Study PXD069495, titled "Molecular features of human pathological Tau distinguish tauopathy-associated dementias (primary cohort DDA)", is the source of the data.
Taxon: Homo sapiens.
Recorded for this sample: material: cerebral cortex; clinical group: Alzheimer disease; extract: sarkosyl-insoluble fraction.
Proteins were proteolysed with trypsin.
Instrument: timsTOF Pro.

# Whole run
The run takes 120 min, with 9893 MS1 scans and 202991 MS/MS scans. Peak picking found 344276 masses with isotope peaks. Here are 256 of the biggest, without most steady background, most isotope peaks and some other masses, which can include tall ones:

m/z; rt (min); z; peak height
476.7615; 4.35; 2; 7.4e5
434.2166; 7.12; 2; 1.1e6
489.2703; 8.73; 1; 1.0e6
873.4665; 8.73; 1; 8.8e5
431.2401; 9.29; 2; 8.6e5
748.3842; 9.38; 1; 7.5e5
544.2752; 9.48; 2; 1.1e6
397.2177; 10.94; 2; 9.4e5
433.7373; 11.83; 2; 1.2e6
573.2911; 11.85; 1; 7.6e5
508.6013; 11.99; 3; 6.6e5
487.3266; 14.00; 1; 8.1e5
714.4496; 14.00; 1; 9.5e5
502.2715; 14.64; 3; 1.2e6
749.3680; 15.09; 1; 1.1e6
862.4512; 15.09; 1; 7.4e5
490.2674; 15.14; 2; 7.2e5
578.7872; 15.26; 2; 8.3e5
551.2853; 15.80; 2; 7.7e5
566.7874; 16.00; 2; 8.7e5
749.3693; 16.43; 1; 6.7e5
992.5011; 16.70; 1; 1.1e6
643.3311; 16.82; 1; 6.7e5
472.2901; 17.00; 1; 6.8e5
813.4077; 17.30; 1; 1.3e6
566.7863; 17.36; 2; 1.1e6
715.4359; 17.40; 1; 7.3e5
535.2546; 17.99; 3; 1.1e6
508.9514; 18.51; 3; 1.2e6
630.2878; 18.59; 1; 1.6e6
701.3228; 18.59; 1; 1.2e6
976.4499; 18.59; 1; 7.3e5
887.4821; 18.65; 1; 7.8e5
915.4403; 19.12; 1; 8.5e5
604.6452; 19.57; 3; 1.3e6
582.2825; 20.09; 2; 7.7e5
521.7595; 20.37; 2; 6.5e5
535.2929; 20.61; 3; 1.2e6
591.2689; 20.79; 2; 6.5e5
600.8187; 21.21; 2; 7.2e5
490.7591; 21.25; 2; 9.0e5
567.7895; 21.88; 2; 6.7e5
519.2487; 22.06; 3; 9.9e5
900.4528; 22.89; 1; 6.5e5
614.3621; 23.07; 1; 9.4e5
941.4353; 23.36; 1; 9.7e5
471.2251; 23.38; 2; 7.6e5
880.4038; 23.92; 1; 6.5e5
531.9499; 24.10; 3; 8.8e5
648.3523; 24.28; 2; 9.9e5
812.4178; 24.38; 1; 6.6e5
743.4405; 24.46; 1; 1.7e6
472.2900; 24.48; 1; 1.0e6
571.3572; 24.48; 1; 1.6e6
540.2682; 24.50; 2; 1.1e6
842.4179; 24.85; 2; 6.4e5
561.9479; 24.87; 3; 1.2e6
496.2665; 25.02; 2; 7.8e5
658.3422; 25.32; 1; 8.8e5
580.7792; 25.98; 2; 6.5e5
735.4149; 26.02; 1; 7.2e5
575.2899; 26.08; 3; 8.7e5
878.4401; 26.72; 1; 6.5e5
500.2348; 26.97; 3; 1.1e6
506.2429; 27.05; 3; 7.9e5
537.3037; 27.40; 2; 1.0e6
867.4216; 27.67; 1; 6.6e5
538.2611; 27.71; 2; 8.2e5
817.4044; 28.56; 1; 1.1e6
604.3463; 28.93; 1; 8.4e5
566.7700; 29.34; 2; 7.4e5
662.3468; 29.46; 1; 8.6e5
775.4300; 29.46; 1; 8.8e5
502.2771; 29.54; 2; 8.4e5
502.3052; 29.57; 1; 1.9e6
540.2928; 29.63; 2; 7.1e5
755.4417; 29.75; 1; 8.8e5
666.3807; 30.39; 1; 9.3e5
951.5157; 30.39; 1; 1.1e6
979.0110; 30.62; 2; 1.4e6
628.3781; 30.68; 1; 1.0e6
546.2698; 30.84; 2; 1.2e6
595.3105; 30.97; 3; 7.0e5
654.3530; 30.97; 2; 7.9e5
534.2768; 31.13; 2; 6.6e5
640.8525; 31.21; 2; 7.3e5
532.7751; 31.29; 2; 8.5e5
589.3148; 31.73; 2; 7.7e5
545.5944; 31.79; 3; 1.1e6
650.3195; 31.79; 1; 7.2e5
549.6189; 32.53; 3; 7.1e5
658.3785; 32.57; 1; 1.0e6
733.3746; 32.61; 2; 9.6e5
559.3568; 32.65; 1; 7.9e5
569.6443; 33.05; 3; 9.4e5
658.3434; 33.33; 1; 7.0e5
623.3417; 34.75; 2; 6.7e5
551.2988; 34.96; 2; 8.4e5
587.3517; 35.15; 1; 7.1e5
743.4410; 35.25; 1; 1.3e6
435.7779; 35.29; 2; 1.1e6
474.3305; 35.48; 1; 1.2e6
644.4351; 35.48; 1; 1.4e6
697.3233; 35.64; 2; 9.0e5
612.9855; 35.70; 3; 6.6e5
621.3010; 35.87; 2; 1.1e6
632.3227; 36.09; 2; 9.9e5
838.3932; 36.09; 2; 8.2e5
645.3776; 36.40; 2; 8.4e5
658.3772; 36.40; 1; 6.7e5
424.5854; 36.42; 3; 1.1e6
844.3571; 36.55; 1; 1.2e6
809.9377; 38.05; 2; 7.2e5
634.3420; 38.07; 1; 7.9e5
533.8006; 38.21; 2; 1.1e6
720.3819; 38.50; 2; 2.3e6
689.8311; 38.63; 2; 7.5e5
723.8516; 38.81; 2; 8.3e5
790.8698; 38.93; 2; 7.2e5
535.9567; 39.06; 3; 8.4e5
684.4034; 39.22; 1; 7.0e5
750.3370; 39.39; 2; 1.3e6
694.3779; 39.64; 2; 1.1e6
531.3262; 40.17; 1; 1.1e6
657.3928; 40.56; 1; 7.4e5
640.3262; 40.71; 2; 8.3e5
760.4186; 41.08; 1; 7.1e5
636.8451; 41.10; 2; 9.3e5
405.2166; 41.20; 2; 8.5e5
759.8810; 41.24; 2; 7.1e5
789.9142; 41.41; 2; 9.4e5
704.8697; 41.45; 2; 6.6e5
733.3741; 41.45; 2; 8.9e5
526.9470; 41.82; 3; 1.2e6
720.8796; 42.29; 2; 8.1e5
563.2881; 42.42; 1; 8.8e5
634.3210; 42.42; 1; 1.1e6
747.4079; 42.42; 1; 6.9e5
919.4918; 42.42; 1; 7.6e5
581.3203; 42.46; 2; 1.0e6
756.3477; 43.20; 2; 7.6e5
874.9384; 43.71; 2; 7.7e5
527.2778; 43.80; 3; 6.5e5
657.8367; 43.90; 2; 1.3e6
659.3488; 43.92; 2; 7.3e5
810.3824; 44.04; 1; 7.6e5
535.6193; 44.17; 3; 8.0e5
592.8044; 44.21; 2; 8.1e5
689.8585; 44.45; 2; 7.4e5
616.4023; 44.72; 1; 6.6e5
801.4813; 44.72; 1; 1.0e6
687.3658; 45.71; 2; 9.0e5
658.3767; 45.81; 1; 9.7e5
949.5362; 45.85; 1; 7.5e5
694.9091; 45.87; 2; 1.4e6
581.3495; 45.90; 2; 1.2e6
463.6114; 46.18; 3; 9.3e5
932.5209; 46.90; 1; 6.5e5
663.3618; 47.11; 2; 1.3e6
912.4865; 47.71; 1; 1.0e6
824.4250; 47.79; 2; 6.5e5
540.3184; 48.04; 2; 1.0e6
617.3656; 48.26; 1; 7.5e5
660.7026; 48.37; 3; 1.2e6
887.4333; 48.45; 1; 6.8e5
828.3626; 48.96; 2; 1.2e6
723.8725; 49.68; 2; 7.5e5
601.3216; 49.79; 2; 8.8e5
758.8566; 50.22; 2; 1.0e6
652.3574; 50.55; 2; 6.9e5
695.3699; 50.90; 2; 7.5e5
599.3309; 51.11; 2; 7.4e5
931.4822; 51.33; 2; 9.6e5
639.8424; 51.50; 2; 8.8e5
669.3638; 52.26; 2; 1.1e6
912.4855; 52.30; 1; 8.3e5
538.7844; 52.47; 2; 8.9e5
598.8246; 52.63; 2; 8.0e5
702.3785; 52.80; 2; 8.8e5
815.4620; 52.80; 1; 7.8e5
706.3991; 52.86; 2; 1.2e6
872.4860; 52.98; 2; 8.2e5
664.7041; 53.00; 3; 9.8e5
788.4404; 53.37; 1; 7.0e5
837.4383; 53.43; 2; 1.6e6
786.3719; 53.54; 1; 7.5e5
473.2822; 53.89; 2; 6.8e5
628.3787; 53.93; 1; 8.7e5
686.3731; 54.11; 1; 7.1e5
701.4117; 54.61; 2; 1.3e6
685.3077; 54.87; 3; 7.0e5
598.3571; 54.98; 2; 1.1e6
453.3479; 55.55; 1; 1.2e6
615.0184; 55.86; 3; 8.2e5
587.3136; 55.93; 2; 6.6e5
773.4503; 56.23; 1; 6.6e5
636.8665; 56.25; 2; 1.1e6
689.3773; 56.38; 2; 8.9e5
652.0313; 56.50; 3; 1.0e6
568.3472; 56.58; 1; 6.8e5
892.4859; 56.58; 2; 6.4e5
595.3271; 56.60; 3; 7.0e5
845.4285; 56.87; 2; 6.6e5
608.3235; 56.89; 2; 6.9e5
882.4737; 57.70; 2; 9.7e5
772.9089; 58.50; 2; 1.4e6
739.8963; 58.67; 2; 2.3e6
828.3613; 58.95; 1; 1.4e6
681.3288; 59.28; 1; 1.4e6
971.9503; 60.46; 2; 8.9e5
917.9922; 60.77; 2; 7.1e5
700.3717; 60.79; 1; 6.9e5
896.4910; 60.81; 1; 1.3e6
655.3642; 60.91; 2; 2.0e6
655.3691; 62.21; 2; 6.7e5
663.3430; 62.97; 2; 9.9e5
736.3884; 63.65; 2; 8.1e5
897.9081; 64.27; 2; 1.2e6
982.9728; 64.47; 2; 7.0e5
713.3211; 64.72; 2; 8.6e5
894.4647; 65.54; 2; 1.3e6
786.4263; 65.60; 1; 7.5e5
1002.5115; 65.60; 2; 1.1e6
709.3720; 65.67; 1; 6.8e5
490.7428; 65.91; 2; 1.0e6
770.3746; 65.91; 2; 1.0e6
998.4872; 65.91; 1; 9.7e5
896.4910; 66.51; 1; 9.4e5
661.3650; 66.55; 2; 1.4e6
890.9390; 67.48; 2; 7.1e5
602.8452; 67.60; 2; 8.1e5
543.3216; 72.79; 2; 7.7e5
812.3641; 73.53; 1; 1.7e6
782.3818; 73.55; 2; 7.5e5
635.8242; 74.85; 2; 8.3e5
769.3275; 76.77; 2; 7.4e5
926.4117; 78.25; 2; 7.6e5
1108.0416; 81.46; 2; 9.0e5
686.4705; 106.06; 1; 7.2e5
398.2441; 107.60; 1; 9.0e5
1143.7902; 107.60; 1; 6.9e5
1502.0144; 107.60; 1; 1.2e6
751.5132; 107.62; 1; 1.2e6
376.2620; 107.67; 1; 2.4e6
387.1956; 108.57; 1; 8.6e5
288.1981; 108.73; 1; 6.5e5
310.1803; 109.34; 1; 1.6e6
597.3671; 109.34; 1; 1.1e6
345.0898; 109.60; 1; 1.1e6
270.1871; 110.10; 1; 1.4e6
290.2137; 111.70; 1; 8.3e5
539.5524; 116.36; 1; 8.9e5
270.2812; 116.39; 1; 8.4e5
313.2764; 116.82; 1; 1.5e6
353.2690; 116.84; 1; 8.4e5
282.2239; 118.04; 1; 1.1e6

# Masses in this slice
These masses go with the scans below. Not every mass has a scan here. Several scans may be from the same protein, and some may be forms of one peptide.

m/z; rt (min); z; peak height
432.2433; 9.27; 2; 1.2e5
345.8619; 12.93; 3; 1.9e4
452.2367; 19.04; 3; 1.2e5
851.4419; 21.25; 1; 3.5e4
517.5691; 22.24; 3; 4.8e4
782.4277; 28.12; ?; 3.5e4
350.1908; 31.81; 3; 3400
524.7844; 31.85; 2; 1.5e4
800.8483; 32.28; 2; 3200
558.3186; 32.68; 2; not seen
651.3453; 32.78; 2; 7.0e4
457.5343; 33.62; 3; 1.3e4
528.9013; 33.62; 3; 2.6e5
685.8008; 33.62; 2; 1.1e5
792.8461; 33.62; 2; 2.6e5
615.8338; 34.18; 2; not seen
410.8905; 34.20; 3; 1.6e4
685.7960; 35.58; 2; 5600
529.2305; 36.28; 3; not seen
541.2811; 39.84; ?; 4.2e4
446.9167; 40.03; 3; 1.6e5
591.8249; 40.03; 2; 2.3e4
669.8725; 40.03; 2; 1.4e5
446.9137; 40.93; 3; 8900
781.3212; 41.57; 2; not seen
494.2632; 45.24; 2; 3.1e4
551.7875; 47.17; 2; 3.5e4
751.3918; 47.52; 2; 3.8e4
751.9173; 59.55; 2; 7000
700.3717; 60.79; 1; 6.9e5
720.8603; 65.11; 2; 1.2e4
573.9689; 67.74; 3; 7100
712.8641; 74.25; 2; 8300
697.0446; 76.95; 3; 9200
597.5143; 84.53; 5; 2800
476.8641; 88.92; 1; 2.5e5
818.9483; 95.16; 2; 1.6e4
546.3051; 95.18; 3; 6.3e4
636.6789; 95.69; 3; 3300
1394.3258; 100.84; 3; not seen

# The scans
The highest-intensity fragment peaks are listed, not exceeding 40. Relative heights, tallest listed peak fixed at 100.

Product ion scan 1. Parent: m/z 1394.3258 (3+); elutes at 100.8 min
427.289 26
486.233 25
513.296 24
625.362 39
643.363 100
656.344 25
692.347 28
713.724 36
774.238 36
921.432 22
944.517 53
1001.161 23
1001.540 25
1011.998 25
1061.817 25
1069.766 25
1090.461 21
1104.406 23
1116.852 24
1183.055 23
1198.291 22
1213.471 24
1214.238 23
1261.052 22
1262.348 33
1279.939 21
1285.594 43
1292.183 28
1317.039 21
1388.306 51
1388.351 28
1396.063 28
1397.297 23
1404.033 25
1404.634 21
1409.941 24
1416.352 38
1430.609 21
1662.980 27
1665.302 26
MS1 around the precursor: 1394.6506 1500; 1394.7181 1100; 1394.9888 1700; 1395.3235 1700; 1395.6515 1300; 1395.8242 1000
Best candidate: LTIVDTPGFGDAVNNTEC[Propionamide]WKPITDYVDQQFEQYFR [0.45]
Peak labels:
mz,ion
427.289,b4
625.362,b6-18
643.363,b6
944.517,b9
1001.540,b10
1388.306,prec-18(3+)

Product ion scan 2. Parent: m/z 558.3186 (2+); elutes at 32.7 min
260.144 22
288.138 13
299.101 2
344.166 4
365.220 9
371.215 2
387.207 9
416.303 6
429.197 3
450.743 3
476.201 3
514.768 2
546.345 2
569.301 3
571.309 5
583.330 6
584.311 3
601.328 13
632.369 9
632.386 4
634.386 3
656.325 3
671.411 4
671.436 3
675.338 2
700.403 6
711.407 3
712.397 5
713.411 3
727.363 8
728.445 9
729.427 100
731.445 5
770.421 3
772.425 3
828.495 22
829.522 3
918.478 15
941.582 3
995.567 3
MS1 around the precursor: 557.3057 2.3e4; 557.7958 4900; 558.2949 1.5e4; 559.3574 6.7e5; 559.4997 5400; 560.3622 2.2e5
Best candidate: C[Propionamide]LVPSEIRK [0.99]
Peak labels:
mz,ion
260.144,a2
288.138,b2
365.220,y6(2+)
387.207,b3
416.303,y3
632.369,y5
712.397,y6-17
729.427,y6
828.495,y7
941.582,y8

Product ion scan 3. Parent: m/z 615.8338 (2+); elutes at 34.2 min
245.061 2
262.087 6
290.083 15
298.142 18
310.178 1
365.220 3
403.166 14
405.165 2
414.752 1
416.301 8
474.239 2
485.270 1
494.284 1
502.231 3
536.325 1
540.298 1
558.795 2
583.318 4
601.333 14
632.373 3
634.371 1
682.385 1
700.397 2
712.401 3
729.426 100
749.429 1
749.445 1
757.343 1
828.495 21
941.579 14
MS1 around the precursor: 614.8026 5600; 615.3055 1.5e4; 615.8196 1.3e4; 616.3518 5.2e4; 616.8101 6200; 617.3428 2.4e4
Against scan 2, this peptide measures about 115.03 Da heavier. The peaks in common include that scan's y3, y5, y6, y6(2+), y7 and y8. Shifted by that mass: scan 2's b2 to 403.166 (b3 here), b3 to 502.231 (b4 here).
Best candidate: DC[Propionamide]LVPSEIRK [0.99]
Peak labels:
mz,ion
262.087,a2
290.083,b2
365.220,y6(2+)
403.166,b3
414.752,y7(2+)
416.301,y3
474.239,a4
502.231,b4
583.318,int(PSEIR)
632.373,y5
712.401,y6-17
729.426,y6
828.495,y7
941.579,y8

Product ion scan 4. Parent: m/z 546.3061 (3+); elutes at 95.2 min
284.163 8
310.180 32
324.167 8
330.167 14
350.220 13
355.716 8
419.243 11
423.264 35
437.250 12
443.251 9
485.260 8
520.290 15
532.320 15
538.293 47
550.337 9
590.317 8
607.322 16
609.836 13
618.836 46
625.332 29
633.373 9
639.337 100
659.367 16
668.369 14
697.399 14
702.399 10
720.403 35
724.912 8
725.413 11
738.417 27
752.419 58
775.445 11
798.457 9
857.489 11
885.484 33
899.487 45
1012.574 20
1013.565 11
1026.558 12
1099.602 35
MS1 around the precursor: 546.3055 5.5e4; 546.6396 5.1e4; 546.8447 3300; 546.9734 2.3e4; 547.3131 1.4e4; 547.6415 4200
Best candidate: STLVHSLFLTDLYK [0.99]
Peak labels:
mz,ion
284.163,b3-18
310.180,y2
324.167,int(VHS)
330.167,int(LTD)
350.220,int(LVH)
423.264,y3
437.250,int(LVHS)
443.251,b8(2+)
520.290,b5-18
538.293,b5
607.322,b6-18
609.836,y10-18(2+)
618.836,y10(2+)
625.332,b6
639.337,y5
659.367,y11-18(2+)
668.369,y11(2+)
720.403,b7-18
724.912,y12(2+)
725.413,y12(2+) 13C
738.417,b7
752.419,y6
775.445,y13(2+)
857.489,a8
885.484,b8
899.487,y7
1012.574,y8
1099.602,b10

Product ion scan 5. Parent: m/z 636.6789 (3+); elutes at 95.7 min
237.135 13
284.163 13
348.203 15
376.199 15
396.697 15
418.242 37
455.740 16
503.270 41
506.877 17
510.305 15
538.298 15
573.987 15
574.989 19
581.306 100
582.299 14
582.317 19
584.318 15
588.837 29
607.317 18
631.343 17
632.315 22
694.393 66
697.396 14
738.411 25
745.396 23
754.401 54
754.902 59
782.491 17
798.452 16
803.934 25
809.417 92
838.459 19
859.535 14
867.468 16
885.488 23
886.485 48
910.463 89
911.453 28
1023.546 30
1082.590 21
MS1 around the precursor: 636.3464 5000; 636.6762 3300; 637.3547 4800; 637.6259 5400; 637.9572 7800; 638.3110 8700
Relative to scan 4, this peptide measures about 271.12 Da heavier. Shared peaks include scan 4's b5, b7 and b8. Shifted by that mass, divided by the ion's charge: that scan's y2 to 581.306 (y4 here), y3 to 694.393 (y5 here), y5 to 910.463 (y7 here), y6 to 1023.546 (y8 here), y10(2+) to 754.401 (y12(2+) here).
Best candidate: STLVHSLFLTDLYKDR [0.99]
Peak labels:
mz,ion
237.135,int(VH)
284.163,b3-18
396.697,y6-17(2+)
418.242,y3
455.740,y7(2+)
503.270,y8-18(2+)
510.305,a5
538.298,b5
573.987,y14(3+)
581.306,y4
607.317,b6-18
694.393,y5
738.411,b7
745.396,y12-18(2+)
754.401,y12(2+)
754.902,y12(2+) 13C
803.934,y13(2+)
809.417,y6
867.468,b15(2+)
885.488,b8
910.463,y7
1023.546,y8

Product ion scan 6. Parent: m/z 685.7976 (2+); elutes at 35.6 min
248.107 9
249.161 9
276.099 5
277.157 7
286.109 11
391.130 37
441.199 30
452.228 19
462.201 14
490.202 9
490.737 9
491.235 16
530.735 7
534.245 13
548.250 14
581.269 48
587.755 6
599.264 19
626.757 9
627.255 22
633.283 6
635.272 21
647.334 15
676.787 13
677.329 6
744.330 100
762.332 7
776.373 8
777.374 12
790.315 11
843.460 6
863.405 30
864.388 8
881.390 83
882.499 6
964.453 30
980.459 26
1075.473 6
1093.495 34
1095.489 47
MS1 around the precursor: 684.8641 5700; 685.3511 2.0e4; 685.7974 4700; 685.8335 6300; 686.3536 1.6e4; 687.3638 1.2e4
Best candidate: TC[Propionamide]DVHYENYR [0.99]
Peak labels:
mz,ion
248.107,a2
276.099,b2
391.130,b3
441.199,y6(2+)
452.228,y3
462.201,a4
490.202,b4
490.737,y7(2+)
548.250,y8(2+)
581.269,y4
599.264,a5
626.757,y9-17(2+)
627.255,b5
635.272,y9(2+)
676.787,prec-18(2+)
744.330,y5
790.315,b6
881.390,y6
980.459,y7
1095.489,y8

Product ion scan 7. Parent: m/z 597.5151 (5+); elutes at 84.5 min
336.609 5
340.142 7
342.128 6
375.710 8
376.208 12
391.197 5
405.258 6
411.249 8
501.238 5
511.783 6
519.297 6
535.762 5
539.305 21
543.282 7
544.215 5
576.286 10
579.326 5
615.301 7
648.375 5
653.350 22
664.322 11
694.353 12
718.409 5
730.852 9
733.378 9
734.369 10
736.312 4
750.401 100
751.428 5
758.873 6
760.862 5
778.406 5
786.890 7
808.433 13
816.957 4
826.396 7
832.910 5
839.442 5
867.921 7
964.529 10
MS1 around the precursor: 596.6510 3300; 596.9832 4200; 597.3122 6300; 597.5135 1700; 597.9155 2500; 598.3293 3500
Best candidate: LATPEDKQDIDKQYVGFATLPNQVHR [0.60]
Peak labels:
mz,ion
342.128,int(PED)
375.710,y6(2+)
391.197,int(QYV)
411.249,y3
519.297,int(KQYV)
539.305,y4
576.286,int(PNQVH)
653.350,y5
733.378,y6-17
750.401,y6
964.529,y8

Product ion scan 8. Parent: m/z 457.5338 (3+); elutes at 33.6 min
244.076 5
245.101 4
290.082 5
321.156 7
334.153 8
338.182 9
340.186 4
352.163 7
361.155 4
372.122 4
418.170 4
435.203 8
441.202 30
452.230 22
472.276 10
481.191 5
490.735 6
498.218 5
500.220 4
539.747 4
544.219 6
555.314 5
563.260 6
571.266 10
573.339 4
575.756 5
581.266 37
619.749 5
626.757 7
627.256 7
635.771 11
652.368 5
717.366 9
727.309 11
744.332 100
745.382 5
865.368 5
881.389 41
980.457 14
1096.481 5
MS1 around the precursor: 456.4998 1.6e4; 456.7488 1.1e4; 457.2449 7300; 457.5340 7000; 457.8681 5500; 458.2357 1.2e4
The same neutral mass as scan 6, in a different charge state, but 2 min earlier. Recurring here: scan 6's b5, y3, y4, y5, y6, y6(2+), y7 and y7(2+).
Best candidate: TC[Propionamide]DVHYENYR [0.99]
Peak labels:
mz,ion
290.082,int(C[Propionamide]D)
321.156,y2-17
338.182,y2
352.163,int(DVH)
435.203,y3-17
441.202,y6(2+)
452.230,y3
490.735,y7(2+)
563.260,y4-18
581.266,y4
626.757,y9-17(2+)
627.256,b5
727.309,y5-17
744.332,y5
881.389,y6
980.457,y7

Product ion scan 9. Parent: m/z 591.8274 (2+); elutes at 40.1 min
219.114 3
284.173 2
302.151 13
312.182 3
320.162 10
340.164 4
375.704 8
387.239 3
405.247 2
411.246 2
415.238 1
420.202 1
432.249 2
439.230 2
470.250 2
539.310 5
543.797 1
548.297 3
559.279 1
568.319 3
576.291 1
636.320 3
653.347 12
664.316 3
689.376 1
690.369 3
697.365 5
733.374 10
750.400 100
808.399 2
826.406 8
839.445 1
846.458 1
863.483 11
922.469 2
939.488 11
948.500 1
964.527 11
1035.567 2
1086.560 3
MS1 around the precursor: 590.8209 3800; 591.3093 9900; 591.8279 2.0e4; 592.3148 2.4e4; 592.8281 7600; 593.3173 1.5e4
Best candidate: FATLPNQVHR [0.99]
Peak labels:
mz,ion
219.114,b2
302.151,b3-18
312.182,y2
320.162,b3
340.164,int(PNQ)
375.704,y6(2+)
411.246,y3
415.238,b4-18
432.249,y7(2+)
439.230,int(PNQV)
539.310,y4
576.291,int(PNQVH)
636.320,y5-17
653.347,y5
733.374,y6-17
750.400,y6
846.458,y7-17
863.483,y7
964.527,y8
1035.567,y9

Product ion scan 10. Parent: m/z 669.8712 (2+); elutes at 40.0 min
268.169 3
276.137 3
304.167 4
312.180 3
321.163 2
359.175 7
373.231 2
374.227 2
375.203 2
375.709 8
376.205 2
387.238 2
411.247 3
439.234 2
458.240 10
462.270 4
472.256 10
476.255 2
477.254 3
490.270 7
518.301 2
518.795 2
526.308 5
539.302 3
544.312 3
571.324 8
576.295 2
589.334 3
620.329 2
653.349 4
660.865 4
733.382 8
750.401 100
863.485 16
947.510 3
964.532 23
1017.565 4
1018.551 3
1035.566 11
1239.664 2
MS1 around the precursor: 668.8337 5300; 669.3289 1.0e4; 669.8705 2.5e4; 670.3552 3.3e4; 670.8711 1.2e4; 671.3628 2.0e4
Against scan 9, the neutral mass is about 156.09 Da heavier. The two peak together, so the shorter may have broken off the longer in the ion source. Recurring here: that scan's y3, y4, y5, y6, y6(2+), y7, y8 and y9. Moved by the same mass: that scan's b2 to 375.203 (b4 here), b3 to 476.255 (b5 here).
Best candidate: VGFATLPNQVHR [0.99]
Peak labels:
mz,ion
276.137,int(GFA)
304.167,b3
312.180,y2
375.203,b4
375.709,y6(2+)
411.247,y3
458.240,b5-18
476.255,b5
539.302,y4
571.324,b6-18
589.334,b6
620.329,y11(2+)
653.349,y5
660.865,prec-18(2+)
733.382,y6-17
750.401,y6
863.485,y7
947.510,y8-17
964.532,y8
1017.565,y9-18
1018.551,y9-17
1035.566,y9
1239.664,y11

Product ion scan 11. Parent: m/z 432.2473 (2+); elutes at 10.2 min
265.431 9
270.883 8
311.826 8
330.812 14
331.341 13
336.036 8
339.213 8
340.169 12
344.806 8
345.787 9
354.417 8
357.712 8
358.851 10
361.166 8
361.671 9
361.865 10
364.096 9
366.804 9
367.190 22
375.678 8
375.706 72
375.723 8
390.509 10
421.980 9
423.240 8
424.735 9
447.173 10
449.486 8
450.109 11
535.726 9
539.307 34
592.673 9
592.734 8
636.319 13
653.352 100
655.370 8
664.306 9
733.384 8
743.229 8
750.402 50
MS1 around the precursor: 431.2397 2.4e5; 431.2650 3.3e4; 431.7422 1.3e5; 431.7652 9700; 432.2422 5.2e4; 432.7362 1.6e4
Compared with scan 9, this peptide measures about 319.16 Da lighter. Recurring here: that scan's y4, y5, y6 and y6(2+).
Best candidate: LPNQVHR [0.90]
Peak labels:
mz,ion
367.190,y6-17(2+)
375.706,y6(2+)
423.240,prec-18(2+)
539.307,y4
636.319,y5-17
653.352,y5
733.384,y6-17
750.402,y6

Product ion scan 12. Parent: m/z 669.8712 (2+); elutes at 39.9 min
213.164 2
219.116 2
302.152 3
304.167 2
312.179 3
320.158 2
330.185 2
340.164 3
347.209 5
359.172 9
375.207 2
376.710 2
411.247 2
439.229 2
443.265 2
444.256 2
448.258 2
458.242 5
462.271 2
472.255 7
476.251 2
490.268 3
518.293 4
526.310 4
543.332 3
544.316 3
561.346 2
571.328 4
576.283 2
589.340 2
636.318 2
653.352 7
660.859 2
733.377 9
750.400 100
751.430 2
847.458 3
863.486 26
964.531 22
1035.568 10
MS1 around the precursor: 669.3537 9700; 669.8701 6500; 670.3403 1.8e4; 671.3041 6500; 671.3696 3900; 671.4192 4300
Same precursor as scan 10 and at about the same time. Recurring here: scan 10's b6, y2, y3, y5, y6, y7, y8 and y9.
Best candidate: VGFATLPNQVHR [0.99]
Peak labels:
mz,ion
304.167,b3
312.179,y2
340.164,int(PNQ)
347.209,a4
375.207,b4
411.247,y3
439.229,int(PNQV)
448.258,a5
458.242,b5-18
476.251,b5
518.293,y9(2+)
571.328,b6-18
589.340,b6
636.318,y5-17
653.352,y5
660.859,prec-18(2+)
733.377,y6-17
750.400,y6
863.486,y7
964.531,y8
1035.568,y9

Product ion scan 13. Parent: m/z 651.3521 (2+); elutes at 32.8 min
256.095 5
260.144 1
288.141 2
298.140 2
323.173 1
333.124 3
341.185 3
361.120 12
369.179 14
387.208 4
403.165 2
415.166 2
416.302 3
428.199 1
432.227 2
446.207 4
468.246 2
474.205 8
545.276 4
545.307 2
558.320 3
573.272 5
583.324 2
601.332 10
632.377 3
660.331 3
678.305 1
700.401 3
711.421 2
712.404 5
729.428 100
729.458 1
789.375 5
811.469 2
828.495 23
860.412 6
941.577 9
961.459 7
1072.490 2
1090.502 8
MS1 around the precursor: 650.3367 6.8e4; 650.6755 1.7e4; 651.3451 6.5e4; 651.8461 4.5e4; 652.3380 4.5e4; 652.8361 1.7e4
Against scan 3, the neutral mass is about 71.04 Da heavier. Shared peaks include scan 3's y3, y5, y6, y7 and y8. Moved by the same mass: scan 3's b2 to 361.120 (b3 here), b3 to 474.205 (b4 here), b4 to 573.272 (b5 here).
Best candidate: ADC[Propionamide]LVPSEIRK [0.99]
Peak labels:
mz,ion
260.144,int(C[Propionamide]L-28)
288.141,int(C[Propionamide]L)
333.124,a3
361.120,b3
387.208,int(C[Propionamide]LV)
403.165,int(DC[Propionamide]L)
416.302,y3
446.207,a4
474.205,b4
545.276,a5
558.320,y9(2+)
573.272,b5
583.324,int(PSEIR)
632.377,y5
711.421,y6-18
712.404,y6-17
729.428,y6
811.469,y7-17
828.495,y7
941.577,y8

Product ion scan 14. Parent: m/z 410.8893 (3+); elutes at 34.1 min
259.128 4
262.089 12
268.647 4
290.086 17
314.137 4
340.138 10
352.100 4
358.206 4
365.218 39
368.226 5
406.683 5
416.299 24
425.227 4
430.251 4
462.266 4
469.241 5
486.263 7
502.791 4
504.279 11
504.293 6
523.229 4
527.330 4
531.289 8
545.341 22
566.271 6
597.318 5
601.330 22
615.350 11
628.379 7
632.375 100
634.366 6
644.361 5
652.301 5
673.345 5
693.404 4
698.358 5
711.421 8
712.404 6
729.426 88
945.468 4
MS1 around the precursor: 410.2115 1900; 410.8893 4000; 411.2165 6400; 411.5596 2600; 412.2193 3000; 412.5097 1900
The same neutral mass as scan 3, in a different charge state and at about the same time. The peaks in common include scan 3's y3, y5, y6 and y6(2+).
Best candidate: DC[Propionamide]LVPSEIRK [0.99]
Peak labels:
mz,ion
262.089,a2
314.137,int(PSE)
365.218,y6(2+)
416.299,y3
527.330,y4-18
545.341,y4
615.350,y5-17
632.375,y5
711.421,y6-18
712.404,y6-17
729.426,y6

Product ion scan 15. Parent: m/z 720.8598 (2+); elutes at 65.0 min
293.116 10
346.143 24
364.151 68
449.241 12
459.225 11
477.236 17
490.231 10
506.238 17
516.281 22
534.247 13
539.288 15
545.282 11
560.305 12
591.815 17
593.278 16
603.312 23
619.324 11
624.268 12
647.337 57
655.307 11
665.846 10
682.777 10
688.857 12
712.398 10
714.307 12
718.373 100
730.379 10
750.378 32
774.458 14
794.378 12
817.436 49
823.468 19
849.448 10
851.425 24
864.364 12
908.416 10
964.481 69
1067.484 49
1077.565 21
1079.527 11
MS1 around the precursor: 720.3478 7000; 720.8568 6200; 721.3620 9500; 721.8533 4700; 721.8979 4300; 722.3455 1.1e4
Best candidate: DFTLM[Oxidation]VAGESGLGK [0.90]
Peak labels:
mz,ion
346.143,b3-18
364.151,b3
449.241,a4
459.225,b4-18
477.236,b4
539.288,y11(2+)
624.268,b5
647.337,y7
688.857,prec-64(2+)
718.373,y8
730.379,b7-64
794.378,b7
817.436,y9
964.481,y10
1067.484,b10
1077.565,y11

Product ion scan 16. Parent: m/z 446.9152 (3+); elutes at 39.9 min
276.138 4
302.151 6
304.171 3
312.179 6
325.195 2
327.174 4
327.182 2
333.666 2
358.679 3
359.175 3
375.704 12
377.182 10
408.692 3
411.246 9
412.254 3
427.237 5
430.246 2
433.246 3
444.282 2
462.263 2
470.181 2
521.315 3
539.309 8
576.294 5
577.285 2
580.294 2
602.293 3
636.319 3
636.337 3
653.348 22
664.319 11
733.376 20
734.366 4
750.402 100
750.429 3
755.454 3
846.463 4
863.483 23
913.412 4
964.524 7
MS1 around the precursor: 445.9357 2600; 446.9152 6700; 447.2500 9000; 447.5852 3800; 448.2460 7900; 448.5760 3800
The same neutral mass as scan 10, at another charge and at about the same time. Recurring here: that scan's y2, y3, y4, y5, y6, y6(2+), y7 and y8.
Best candidate: VGFATLPNQVHR [0.99]
Peak labels:
mz,ion
304.171,b3
312.179,y2
327.174,y5(2+)
375.704,y6(2+)
377.182,int(GFAT)
411.246,y3
433.246,int(FATL)
539.309,y4
636.319,y5-17
653.348,y5
733.376,y6-17
750.402,y6
846.463,y7-17
863.483,y7
964.524,y8

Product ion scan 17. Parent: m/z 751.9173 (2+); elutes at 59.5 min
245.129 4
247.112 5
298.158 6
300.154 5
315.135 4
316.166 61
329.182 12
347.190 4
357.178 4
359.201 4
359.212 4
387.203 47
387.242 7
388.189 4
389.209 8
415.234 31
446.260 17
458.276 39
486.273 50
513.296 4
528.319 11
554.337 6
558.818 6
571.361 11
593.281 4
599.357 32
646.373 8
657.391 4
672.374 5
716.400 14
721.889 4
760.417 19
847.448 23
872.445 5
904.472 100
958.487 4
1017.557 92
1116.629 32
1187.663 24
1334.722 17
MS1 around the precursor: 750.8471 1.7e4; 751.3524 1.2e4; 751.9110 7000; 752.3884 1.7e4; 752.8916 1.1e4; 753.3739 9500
Best candidate: APFAVIGSNTVVEAK [0.99]
Peak labels:
mz,ion
245.129,int(PF)
298.158,b3-18
300.154,int(VEA)
316.166,b3
329.182,y3-18
347.190,y3
387.203,b4
415.234,int(PFAV)
446.260,y4
458.276,a5
486.273,b5
528.319,int(PFAVI)
558.818,y11(2+)
571.361,a6
599.357,b6
646.373,y6
716.400,y14(2+)
760.417,y7
847.448,y8
904.472,y9
958.487,b10
1017.557,y10
1116.629,y11
1187.663,y12
1334.722,y13

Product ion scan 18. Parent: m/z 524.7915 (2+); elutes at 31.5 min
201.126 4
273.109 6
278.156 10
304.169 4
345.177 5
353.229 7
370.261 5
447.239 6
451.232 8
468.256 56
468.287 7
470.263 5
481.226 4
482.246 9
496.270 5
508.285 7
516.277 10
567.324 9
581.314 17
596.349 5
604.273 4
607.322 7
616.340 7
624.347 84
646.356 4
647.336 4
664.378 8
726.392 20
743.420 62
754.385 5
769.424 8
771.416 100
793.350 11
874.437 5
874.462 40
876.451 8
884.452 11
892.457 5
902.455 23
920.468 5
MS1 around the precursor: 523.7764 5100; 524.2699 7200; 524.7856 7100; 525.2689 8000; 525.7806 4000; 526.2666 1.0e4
Best candidate: RPVDVGFMK [0.99]
Peak labels:
mz,ion
278.156,y2
304.169,b6-17(2+)
353.229,b3
451.232,b4-17
468.256,b4
482.246,y4
516.277,prec-17(2+)
567.324,b5
581.314,y5
596.349,a6
607.322,b6-17
624.347,b6
743.420,a7
754.385,b7-17
771.416,b7
874.437,y8-18
874.462,a8
884.452,b8-18
892.457,y8
902.455,b8

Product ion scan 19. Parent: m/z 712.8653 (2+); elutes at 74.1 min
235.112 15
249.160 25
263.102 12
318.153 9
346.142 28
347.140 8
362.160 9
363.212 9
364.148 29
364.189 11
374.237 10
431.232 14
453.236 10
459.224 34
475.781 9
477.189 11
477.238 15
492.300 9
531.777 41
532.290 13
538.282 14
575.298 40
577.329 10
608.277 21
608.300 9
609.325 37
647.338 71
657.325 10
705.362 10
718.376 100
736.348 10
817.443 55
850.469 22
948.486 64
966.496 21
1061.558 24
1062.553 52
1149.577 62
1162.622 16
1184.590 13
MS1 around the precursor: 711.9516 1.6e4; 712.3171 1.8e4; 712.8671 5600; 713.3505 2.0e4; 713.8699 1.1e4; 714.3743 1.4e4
Against scan 15, the neutral mass is about 15.99 Da lighter. The peaks in common include that scan's b3, b4, y7, y8 and y9. Shifted by that mass: scan 15's b5 to 608.277, y10 to 948.486, y11 to 1061.558.
Best candidate: DFTLMVAGESGLGK [0.99]
Peak labels:
mz,ion
235.112,a2
263.102,b2
346.142,b3-18
364.148,b3
374.237,y4
459.224,b4-18
477.238,b4
608.277,b5
647.338,y7
718.376,y8
817.443,y9
948.486,y10
1061.558,y11
1162.622,y12

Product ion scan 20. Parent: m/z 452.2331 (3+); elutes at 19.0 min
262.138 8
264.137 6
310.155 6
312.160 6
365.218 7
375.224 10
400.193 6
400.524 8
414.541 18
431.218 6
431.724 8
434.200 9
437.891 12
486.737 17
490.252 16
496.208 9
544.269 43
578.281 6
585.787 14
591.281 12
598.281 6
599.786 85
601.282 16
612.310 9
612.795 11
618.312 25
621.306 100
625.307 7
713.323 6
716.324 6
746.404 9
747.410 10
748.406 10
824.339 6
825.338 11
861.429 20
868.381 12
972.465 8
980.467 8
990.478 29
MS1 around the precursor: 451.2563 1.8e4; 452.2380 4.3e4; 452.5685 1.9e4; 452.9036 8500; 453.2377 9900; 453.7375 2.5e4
Best candidate: unassigned

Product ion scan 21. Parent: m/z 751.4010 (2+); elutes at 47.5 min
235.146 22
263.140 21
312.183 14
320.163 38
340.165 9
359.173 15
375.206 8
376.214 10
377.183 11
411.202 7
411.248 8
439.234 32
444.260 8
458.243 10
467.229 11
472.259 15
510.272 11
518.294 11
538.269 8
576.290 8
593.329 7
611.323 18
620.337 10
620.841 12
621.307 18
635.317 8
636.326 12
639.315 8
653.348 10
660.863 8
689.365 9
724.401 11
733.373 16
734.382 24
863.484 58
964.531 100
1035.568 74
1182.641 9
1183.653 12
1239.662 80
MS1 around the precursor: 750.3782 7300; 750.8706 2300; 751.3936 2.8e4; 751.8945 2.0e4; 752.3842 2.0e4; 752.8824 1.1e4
Compared with scan 10, this peptide measures about 163.06 Da heavier. Shared peaks include scan 10's y2, y3, y5, y7, y8, y9, y11 and y11(2+). Moved by the same mass: that scan's b3 to 467.229 (b4 here), b4 to 538.269 (b5 here), b5 to 639.315 (b6 here).
Best candidate: YVGFATLPNQVHR [0.99]
Peak labels:
mz,ion
235.146,a2
263.140,b2
312.183,y2
320.163,b3
340.165,int(PNQ)
375.206,int(VGFA)
377.183,int(GFAT)
411.248,y3
439.234,a4
467.229,b4
510.272,a5
518.294,y9(2+)
538.269,b5
576.290,int(PNQVH)
611.323,y11-18(2+)
620.337,y11(2+)
620.841,y11(2+) 13C
621.307,b6-18
636.326,y5-17
639.315,b6
653.348,y5
660.863,y12-18(2+)
733.373,y6-17
734.382,b7-18
863.484,y7
964.531,y8
1035.568,y9
1182.641,y10
1183.653,y10 13C
1239.662,y11

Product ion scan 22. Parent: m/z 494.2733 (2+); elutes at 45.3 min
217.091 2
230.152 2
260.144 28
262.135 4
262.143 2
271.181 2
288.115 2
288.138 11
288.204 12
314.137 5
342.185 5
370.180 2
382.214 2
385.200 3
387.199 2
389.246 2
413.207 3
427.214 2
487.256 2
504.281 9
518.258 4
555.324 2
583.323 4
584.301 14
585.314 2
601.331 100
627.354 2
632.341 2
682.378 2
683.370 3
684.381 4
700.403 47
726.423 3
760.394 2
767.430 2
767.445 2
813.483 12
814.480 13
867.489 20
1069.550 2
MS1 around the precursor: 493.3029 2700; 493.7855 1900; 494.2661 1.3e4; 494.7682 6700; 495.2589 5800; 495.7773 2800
Compared with scan 2, this peptide measures about 128.09 Da lighter. Shared peaks include scan 2's b2. Shifted by that mass: scan 2's y3 to 288.204 (y2 here), y5 to 504.281 (y4 here), y6 to 601.331 (y5 here), y7 to 700.403 (y6 here), y8 to 813.483 (y7 here).
Best candidate: C[Propionamide]LVPSEIR [0.99]
Peak labels:
mz,ion
260.144,a2
271.181,y2-17
288.138,b2
288.204,y2
314.137,int(PSE)
413.207,int(VPSE)
487.256,y4-17
504.281,y4
583.323,y5-18
584.301,y5-17
601.331,y5
683.370,y6-17
700.403,y6
813.483,y7

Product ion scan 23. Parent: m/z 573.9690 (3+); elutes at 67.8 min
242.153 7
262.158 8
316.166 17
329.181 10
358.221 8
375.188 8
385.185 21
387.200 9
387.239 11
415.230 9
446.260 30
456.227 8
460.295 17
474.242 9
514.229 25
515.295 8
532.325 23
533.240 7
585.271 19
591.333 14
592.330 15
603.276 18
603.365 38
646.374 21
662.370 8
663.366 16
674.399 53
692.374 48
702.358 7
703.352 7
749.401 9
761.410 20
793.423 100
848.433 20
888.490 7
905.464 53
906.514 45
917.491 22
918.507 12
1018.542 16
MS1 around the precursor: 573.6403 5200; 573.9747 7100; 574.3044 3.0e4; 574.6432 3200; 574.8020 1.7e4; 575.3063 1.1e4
Best candidate: ESAPFAVIGSN[Deamidated]TVVEAK [0.90]
Peak labels:
mz,ion
316.166,int(APF)
329.181,y3-18
387.200,int(APFA)
446.260,y4
514.229,b5-18
585.271,b6-18
603.276,b6
646.374,y6
702.358,b7
761.410,y7
848.433,y8
905.464,y9
1018.542,y10

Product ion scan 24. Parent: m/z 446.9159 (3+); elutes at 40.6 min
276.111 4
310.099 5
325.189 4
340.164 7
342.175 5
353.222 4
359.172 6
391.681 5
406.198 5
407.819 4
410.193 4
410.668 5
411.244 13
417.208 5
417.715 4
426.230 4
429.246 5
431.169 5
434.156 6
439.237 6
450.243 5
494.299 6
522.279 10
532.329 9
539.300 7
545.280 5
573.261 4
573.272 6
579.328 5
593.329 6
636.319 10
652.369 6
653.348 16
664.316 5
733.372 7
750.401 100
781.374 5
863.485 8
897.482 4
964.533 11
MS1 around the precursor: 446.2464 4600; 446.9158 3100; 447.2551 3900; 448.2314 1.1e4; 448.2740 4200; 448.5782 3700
The same neutral mass as scan 10, at another charge. Shared peaks include scan 10's y3, y4, y5, y6, y7 and y8.
Best candidate: VGFATLPNQVHR [0.99]
Peak labels:
mz,ion
325.189,int(LPN)
340.164,int(PNQ)
342.175,int(NQV)
411.244,y3
522.279,y4-17
539.300,y4
636.319,y5-17
653.348,y5
733.372,y6-17
750.401,y6
863.485,y7
964.533,y8

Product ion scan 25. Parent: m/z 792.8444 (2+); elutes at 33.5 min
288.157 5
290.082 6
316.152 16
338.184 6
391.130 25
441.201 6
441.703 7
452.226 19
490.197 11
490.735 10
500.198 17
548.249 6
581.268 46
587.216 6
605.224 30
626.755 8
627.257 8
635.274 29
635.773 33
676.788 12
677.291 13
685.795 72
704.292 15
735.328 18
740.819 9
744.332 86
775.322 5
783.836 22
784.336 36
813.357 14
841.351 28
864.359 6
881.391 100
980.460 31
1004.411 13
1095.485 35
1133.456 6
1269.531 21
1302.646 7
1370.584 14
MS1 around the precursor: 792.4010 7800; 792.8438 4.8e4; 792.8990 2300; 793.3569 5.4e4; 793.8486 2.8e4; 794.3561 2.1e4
Relative to scan 6, this peptide measures about 214.09 Da heavier. Recurring here: scan 6's y5, y6, y6(2+), y7, y7(2+), y8, y8(2+) and y9(2+). Moved by the same mass: that scan's b2 to 490.197 (b4 here), b3 to 605.224 (b5 here), b4 to 704.292 (b6 here), b5 to 841.351 (b7 here), b6 to 1004.411 (b8 here).
Best candidate: DVTC[Propionamide]DVHYENYR [0.99]
Peak labels:
mz,ion
288.157,a3
290.082,int(C[Propionamide]D)
316.152,b3
338.184,y2
391.130,int(TC[Propionamide]D)
441.201,y6(2+)
452.226,y3
490.197,b4
490.735,y7(2+)
548.249,y8(2+)
581.268,y4
587.216,b5-18
605.224,b5
626.755,y9-17(2+)
627.257,y9-17(2+) 13C
635.274,y9(2+)
635.773,y9(2+) 13C
676.788,y10-18(2+)
677.291,y10-18(2+) 13C
685.795,y10(2+)
704.292,b6
735.328,y11(2+)
744.332,y5
783.836,prec-18(2+)
784.336,prec-18(2+) 13C
813.357,a7
841.351,b7
864.359,y6-17
881.391,y6
980.460,y7
1004.411,b8
1095.485,y8
1133.456,b9
1269.531,y9
1370.584,y10

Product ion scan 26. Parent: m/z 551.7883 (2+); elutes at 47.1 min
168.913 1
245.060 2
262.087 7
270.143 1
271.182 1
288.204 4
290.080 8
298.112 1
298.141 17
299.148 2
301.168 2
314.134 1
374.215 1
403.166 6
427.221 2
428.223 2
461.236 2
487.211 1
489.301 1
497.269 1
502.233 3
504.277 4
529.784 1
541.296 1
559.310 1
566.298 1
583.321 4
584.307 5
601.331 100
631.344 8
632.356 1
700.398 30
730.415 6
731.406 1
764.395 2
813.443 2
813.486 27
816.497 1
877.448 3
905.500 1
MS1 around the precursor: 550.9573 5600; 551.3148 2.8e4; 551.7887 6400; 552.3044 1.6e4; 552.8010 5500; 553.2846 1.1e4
Compared with scan 22, the neutral mass is about 115.03 Da heavier. The peaks in common include that scan's y2, y4, y5, y6 and y7. Shifted by that mass: scan 22's b2 to 403.166 (b3 here).
Best candidate: DC[Propionamide]LVPSEIR [0.99]
Peak labels:
mz,ion
262.087,a2
288.204,y2
290.080,b2
301.168,y5(2+)
314.134,int(PSE)
403.166,b3
427.221,int(PSEI)
502.233,b4
504.277,y4
583.321,y5-18
584.307,y5-17
601.331,y5
700.398,y6
813.486,y7

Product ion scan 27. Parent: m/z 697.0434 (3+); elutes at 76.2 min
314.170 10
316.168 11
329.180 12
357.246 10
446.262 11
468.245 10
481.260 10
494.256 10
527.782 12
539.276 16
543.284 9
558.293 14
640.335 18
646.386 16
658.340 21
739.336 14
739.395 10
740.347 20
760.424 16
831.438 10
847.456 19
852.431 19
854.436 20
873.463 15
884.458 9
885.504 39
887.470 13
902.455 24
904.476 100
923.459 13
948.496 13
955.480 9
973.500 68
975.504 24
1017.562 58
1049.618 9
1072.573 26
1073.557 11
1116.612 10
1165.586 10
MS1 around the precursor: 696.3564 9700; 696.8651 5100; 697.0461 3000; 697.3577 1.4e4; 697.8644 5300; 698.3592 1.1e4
Relative to scan 17, the neutral mass is about 586.29 Da heavier. The peaks in common include that scan's y4, y6, y7, y8, y9 and y10. Shifted by that mass: that scan's b3 to 902.455 (b8 here), b4 to 973.500 (b9 here), b5 to 1072.573 (b10 here).
Best candidate: ELKESAPFAVIGSNTVVEAK [0.90]
Peak labels:
mz,ion
316.168,int(APF)
329.180,y3-18
446.262,y4
527.782,b10-18(2+)
640.335,b6-18
646.386,y6
658.340,b6
760.424,y7
847.456,y8
884.458,b8-18
902.455,b8
904.476,y9
955.480,b9-18
973.500,b9
1017.562,y10
1072.573,b10

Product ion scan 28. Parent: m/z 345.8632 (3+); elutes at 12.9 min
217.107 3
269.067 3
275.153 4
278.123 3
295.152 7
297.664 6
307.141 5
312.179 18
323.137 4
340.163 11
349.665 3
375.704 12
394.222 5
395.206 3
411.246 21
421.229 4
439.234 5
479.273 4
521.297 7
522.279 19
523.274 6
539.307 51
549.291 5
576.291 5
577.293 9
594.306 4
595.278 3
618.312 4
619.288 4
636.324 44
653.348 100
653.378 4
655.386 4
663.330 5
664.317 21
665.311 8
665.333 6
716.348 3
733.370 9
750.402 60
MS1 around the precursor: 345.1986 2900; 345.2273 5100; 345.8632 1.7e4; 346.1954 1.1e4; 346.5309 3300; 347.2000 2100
Against scan 9, the neutral mass is about 147.07 Da lighter. The peaks in common include scan 9's y2, y3, y4, y5, y6 and y6(2+).
Best candidate: ATLPNQVHR [0.99]
Peak labels:
mz,ion
295.152,y2-17
312.179,y2
340.163,int(PNQ)
375.704,y6(2+)
394.222,y3-17
411.246,y3
439.234,int(PNQV)
521.297,y4-18
522.279,y4-17
539.307,y4
576.291,int(PNQVH)
636.324,y5-17
653.348,y5
733.370,y6-17
750.402,y6

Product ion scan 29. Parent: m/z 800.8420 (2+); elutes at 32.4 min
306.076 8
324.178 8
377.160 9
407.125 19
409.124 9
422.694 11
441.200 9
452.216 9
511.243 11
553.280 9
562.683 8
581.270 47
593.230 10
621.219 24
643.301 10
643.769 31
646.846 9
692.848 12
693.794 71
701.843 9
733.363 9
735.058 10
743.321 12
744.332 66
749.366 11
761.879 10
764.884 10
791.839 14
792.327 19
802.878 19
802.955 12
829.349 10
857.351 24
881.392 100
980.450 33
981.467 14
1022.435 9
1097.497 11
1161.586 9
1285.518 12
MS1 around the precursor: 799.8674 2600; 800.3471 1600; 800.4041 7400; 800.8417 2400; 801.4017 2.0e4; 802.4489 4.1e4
Best candidate: not identified

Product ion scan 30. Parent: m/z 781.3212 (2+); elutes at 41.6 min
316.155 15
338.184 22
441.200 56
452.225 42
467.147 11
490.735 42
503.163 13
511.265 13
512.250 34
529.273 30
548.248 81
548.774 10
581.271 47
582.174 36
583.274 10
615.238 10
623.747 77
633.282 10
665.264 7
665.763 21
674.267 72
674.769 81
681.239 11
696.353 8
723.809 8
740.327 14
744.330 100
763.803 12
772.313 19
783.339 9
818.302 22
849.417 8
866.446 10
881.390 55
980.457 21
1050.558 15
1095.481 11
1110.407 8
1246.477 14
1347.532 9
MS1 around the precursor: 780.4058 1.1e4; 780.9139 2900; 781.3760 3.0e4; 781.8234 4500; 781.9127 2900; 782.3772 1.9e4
Compared with scan 25, this peptide measures about 23.05 Da lighter. The peaks in common include that scan's y4, y5, y6, y6(2+), y7, y7(2+), y8 and y8(2+). Shifted by that mass: scan 25's b4 to 467.147, b5 to 582.174, b6 to 681.239, b7 to 818.302, b9 to 1110.407.
Best candidate: DVTC[Trioxidation]DVHYENYR [0.90]
Peak labels:
mz,ion
316.155,b3
338.184,y2
441.200,y6(2+)
452.225,y3
467.147,b4
490.735,y7(2+)
548.248,y8(2+)
581.271,y4
582.174,b5
615.238,y9-17(2+)
623.747,y9(2+)
665.264,y10-18(2+)
665.763,y10-17(2+)
674.267,y10(2+)
674.769,y10(2+) 13C
681.239,b6
723.809,y11(2+)
744.330,y5
772.313,prec-18(2+)
818.302,b7
881.390,y6
980.457,y7
1095.481,y8
1110.407,b9
1246.477,y9
1347.532,y10

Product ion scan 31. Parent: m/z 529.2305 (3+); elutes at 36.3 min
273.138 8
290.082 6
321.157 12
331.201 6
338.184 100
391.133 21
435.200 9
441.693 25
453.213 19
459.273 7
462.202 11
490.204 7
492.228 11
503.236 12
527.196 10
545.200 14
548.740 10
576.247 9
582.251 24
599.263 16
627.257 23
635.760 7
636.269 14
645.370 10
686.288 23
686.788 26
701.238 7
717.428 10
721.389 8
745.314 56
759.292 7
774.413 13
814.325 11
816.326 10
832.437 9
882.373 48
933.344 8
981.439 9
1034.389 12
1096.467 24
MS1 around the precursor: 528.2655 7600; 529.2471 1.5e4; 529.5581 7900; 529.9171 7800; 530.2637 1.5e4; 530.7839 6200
Against scan 25, this peptide measures about 1.00 Da heavier. The peaks in common include that scan's b4 and y2. Shifted by that mass, divided by the ion's charge: scan 25's y3 to 453.213, y4 to 582.251, y5 to 745.314, y6 to 882.373, y6(2+) to 441.693.
Best candidate: DVTC[Propionamide]DVHYEN[Deamidated]YR [0.99]
Peak labels:
mz,ion
290.082,int(C[Propionamide]D)
321.157,y2-17
338.184,y2
435.200,y3-18
441.693,y6(2+)
453.213,y3
462.202,a4
490.204,b4
545.200,int(HYEN[Deamidated])
548.740,y8(2+)
582.251,y4
627.257,y9-17(2+)
635.760,y9(2+)
686.288,y10(2+)
686.788,y10(2+) 13C
745.314,y5
882.373,y6
981.439,y7
1096.467,y8

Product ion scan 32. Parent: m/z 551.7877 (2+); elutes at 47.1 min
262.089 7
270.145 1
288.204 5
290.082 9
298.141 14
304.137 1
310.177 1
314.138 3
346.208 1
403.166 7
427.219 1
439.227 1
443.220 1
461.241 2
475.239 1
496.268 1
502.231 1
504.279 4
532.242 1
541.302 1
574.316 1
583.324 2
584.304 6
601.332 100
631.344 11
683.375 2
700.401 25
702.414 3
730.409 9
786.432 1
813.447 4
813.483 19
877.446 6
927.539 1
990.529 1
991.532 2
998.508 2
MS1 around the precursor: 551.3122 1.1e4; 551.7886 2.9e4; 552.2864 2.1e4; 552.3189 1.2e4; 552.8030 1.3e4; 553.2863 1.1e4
Same precursor as scan 26 and at about the same time. Recurring here: scan 26's b2, b3, b4, y2, y4, y5, y6 and y7.
Best candidate: DC[Propionamide]LVPSEIR [0.99]
Peak labels:
mz,ion
262.089,a2
288.204,y2
290.082,b2
314.138,int(PSE)
403.166,b3
427.219,int(PSEI)
502.231,b4
504.279,y4
583.324,y5-18
584.304,y5-17
601.332,y5
683.375,y6-17
700.401,y6
813.483,y7

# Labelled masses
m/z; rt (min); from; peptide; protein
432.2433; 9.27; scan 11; LPNQVHR; SEPTIN5 (or a close relative)
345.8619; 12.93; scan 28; ATLPNQVHR; SEPTIN5 (or a close relative)
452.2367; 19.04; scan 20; no label; -
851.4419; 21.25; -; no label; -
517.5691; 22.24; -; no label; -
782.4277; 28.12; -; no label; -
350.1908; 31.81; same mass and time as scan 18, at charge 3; RPVDVGFMK; SEPTIN5
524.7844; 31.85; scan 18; RPVDVGFMK; SEPTIN5
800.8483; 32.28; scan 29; no label; -
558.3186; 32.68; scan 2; C[Propionamide]LVPSEIRK; SEPTIN5
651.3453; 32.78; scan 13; ADC[Propionamide]LVPSEIRK; SEPTIN5
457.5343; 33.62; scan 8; TC[Propionamide]DVHYENYR; SEPTIN5
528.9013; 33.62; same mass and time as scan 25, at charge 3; DVTC[Propionamide]DVHYENYR; SEPTIN5
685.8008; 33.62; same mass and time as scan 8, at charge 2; TC[Propionamide]DVHYENYR; SEPTIN5
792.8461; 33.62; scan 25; DVTC[Propionamide]DVHYENYR; SEPTIN5
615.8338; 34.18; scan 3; DC[Propionamide]LVPSEIRK; SEPTIN5
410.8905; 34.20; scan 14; DC[Propionamide]LVPSEIRK; SEPTIN5
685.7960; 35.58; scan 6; TC[Propionamide]DVHYENYR; SEPTIN5
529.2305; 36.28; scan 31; DVTC[Propionamide]DVHYEN[Deamidated]YR; SEPTIN5
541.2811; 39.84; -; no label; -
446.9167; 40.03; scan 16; VGFATLPNQVHR; SEPTIN5 (or a close relative)
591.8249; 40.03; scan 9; FATLPNQVHR; SEPTIN5 (or a close relative)
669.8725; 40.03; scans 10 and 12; VGFATLPNQVHR; SEPTIN5 (or a close relative)
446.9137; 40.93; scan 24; VGFATLPNQVHR; SEPTIN5 (or a close relative)
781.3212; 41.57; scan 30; DVTC[Trioxidation]DVHYENYR; SEPTIN5
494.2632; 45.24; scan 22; C[Propionamide]LVPSEIR; SEPTIN5
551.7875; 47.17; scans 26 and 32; DC[Propionamide]LVPSEIR; SEPTIN5
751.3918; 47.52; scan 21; YVGFATLPNQVHR; SEPTIN5 (or a close relative)
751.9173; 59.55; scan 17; APFAVIGSNTVVEAK; SEPTIN5
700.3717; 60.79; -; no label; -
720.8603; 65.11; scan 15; DFTLM[Oxidation]VAGESGLGK; SEPTIN5 (or a close relative)
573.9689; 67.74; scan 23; ESAPFAVIGSN[Deamidated]TVVEAK; SEPTIN5
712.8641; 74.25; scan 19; DFTLMVAGESGLGK; SEPTIN5 (or a close relative)
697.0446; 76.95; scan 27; ELKESAPFAVIGSNTVVEAK; SEPTIN5
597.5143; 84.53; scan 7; LATPEDKQDIDKQYVGFATLPNQVHR (uncertain); SEPTIN5, if the peptide is right
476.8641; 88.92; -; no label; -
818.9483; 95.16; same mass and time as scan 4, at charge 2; STLVHSLFLTDLYK; SEPTIN5
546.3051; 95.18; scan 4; STLVHSLFLTDLYK; SEPTIN5
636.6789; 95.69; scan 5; STLVHSLFLTDLYKDR; SEPTIN5
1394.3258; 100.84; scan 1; LTIVDTPGFGDAVNNTEC[Propionamide]WKPITDYVDQQFEQYFR (only a guess); SEPTIN5, if the peptide is right

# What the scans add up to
- Scans 2, 3, 4, 5, 6, 8, 9, 10, 11, 12, 13, 14, 15, 16, 17, 18, 19, 21, 22, 23, 24, 25, 26, 27, 28, 30, 31 and 32: 19 peptides of Septin-5 (SEPTIN5, Q99719). These scans cover residues 24-36, 44-73, 168-176, 191-201, 237-256 and 297-308 of its 369 residues. 6 of the peptides could also come from a close relative. Scans 1 and 7 may belong here too.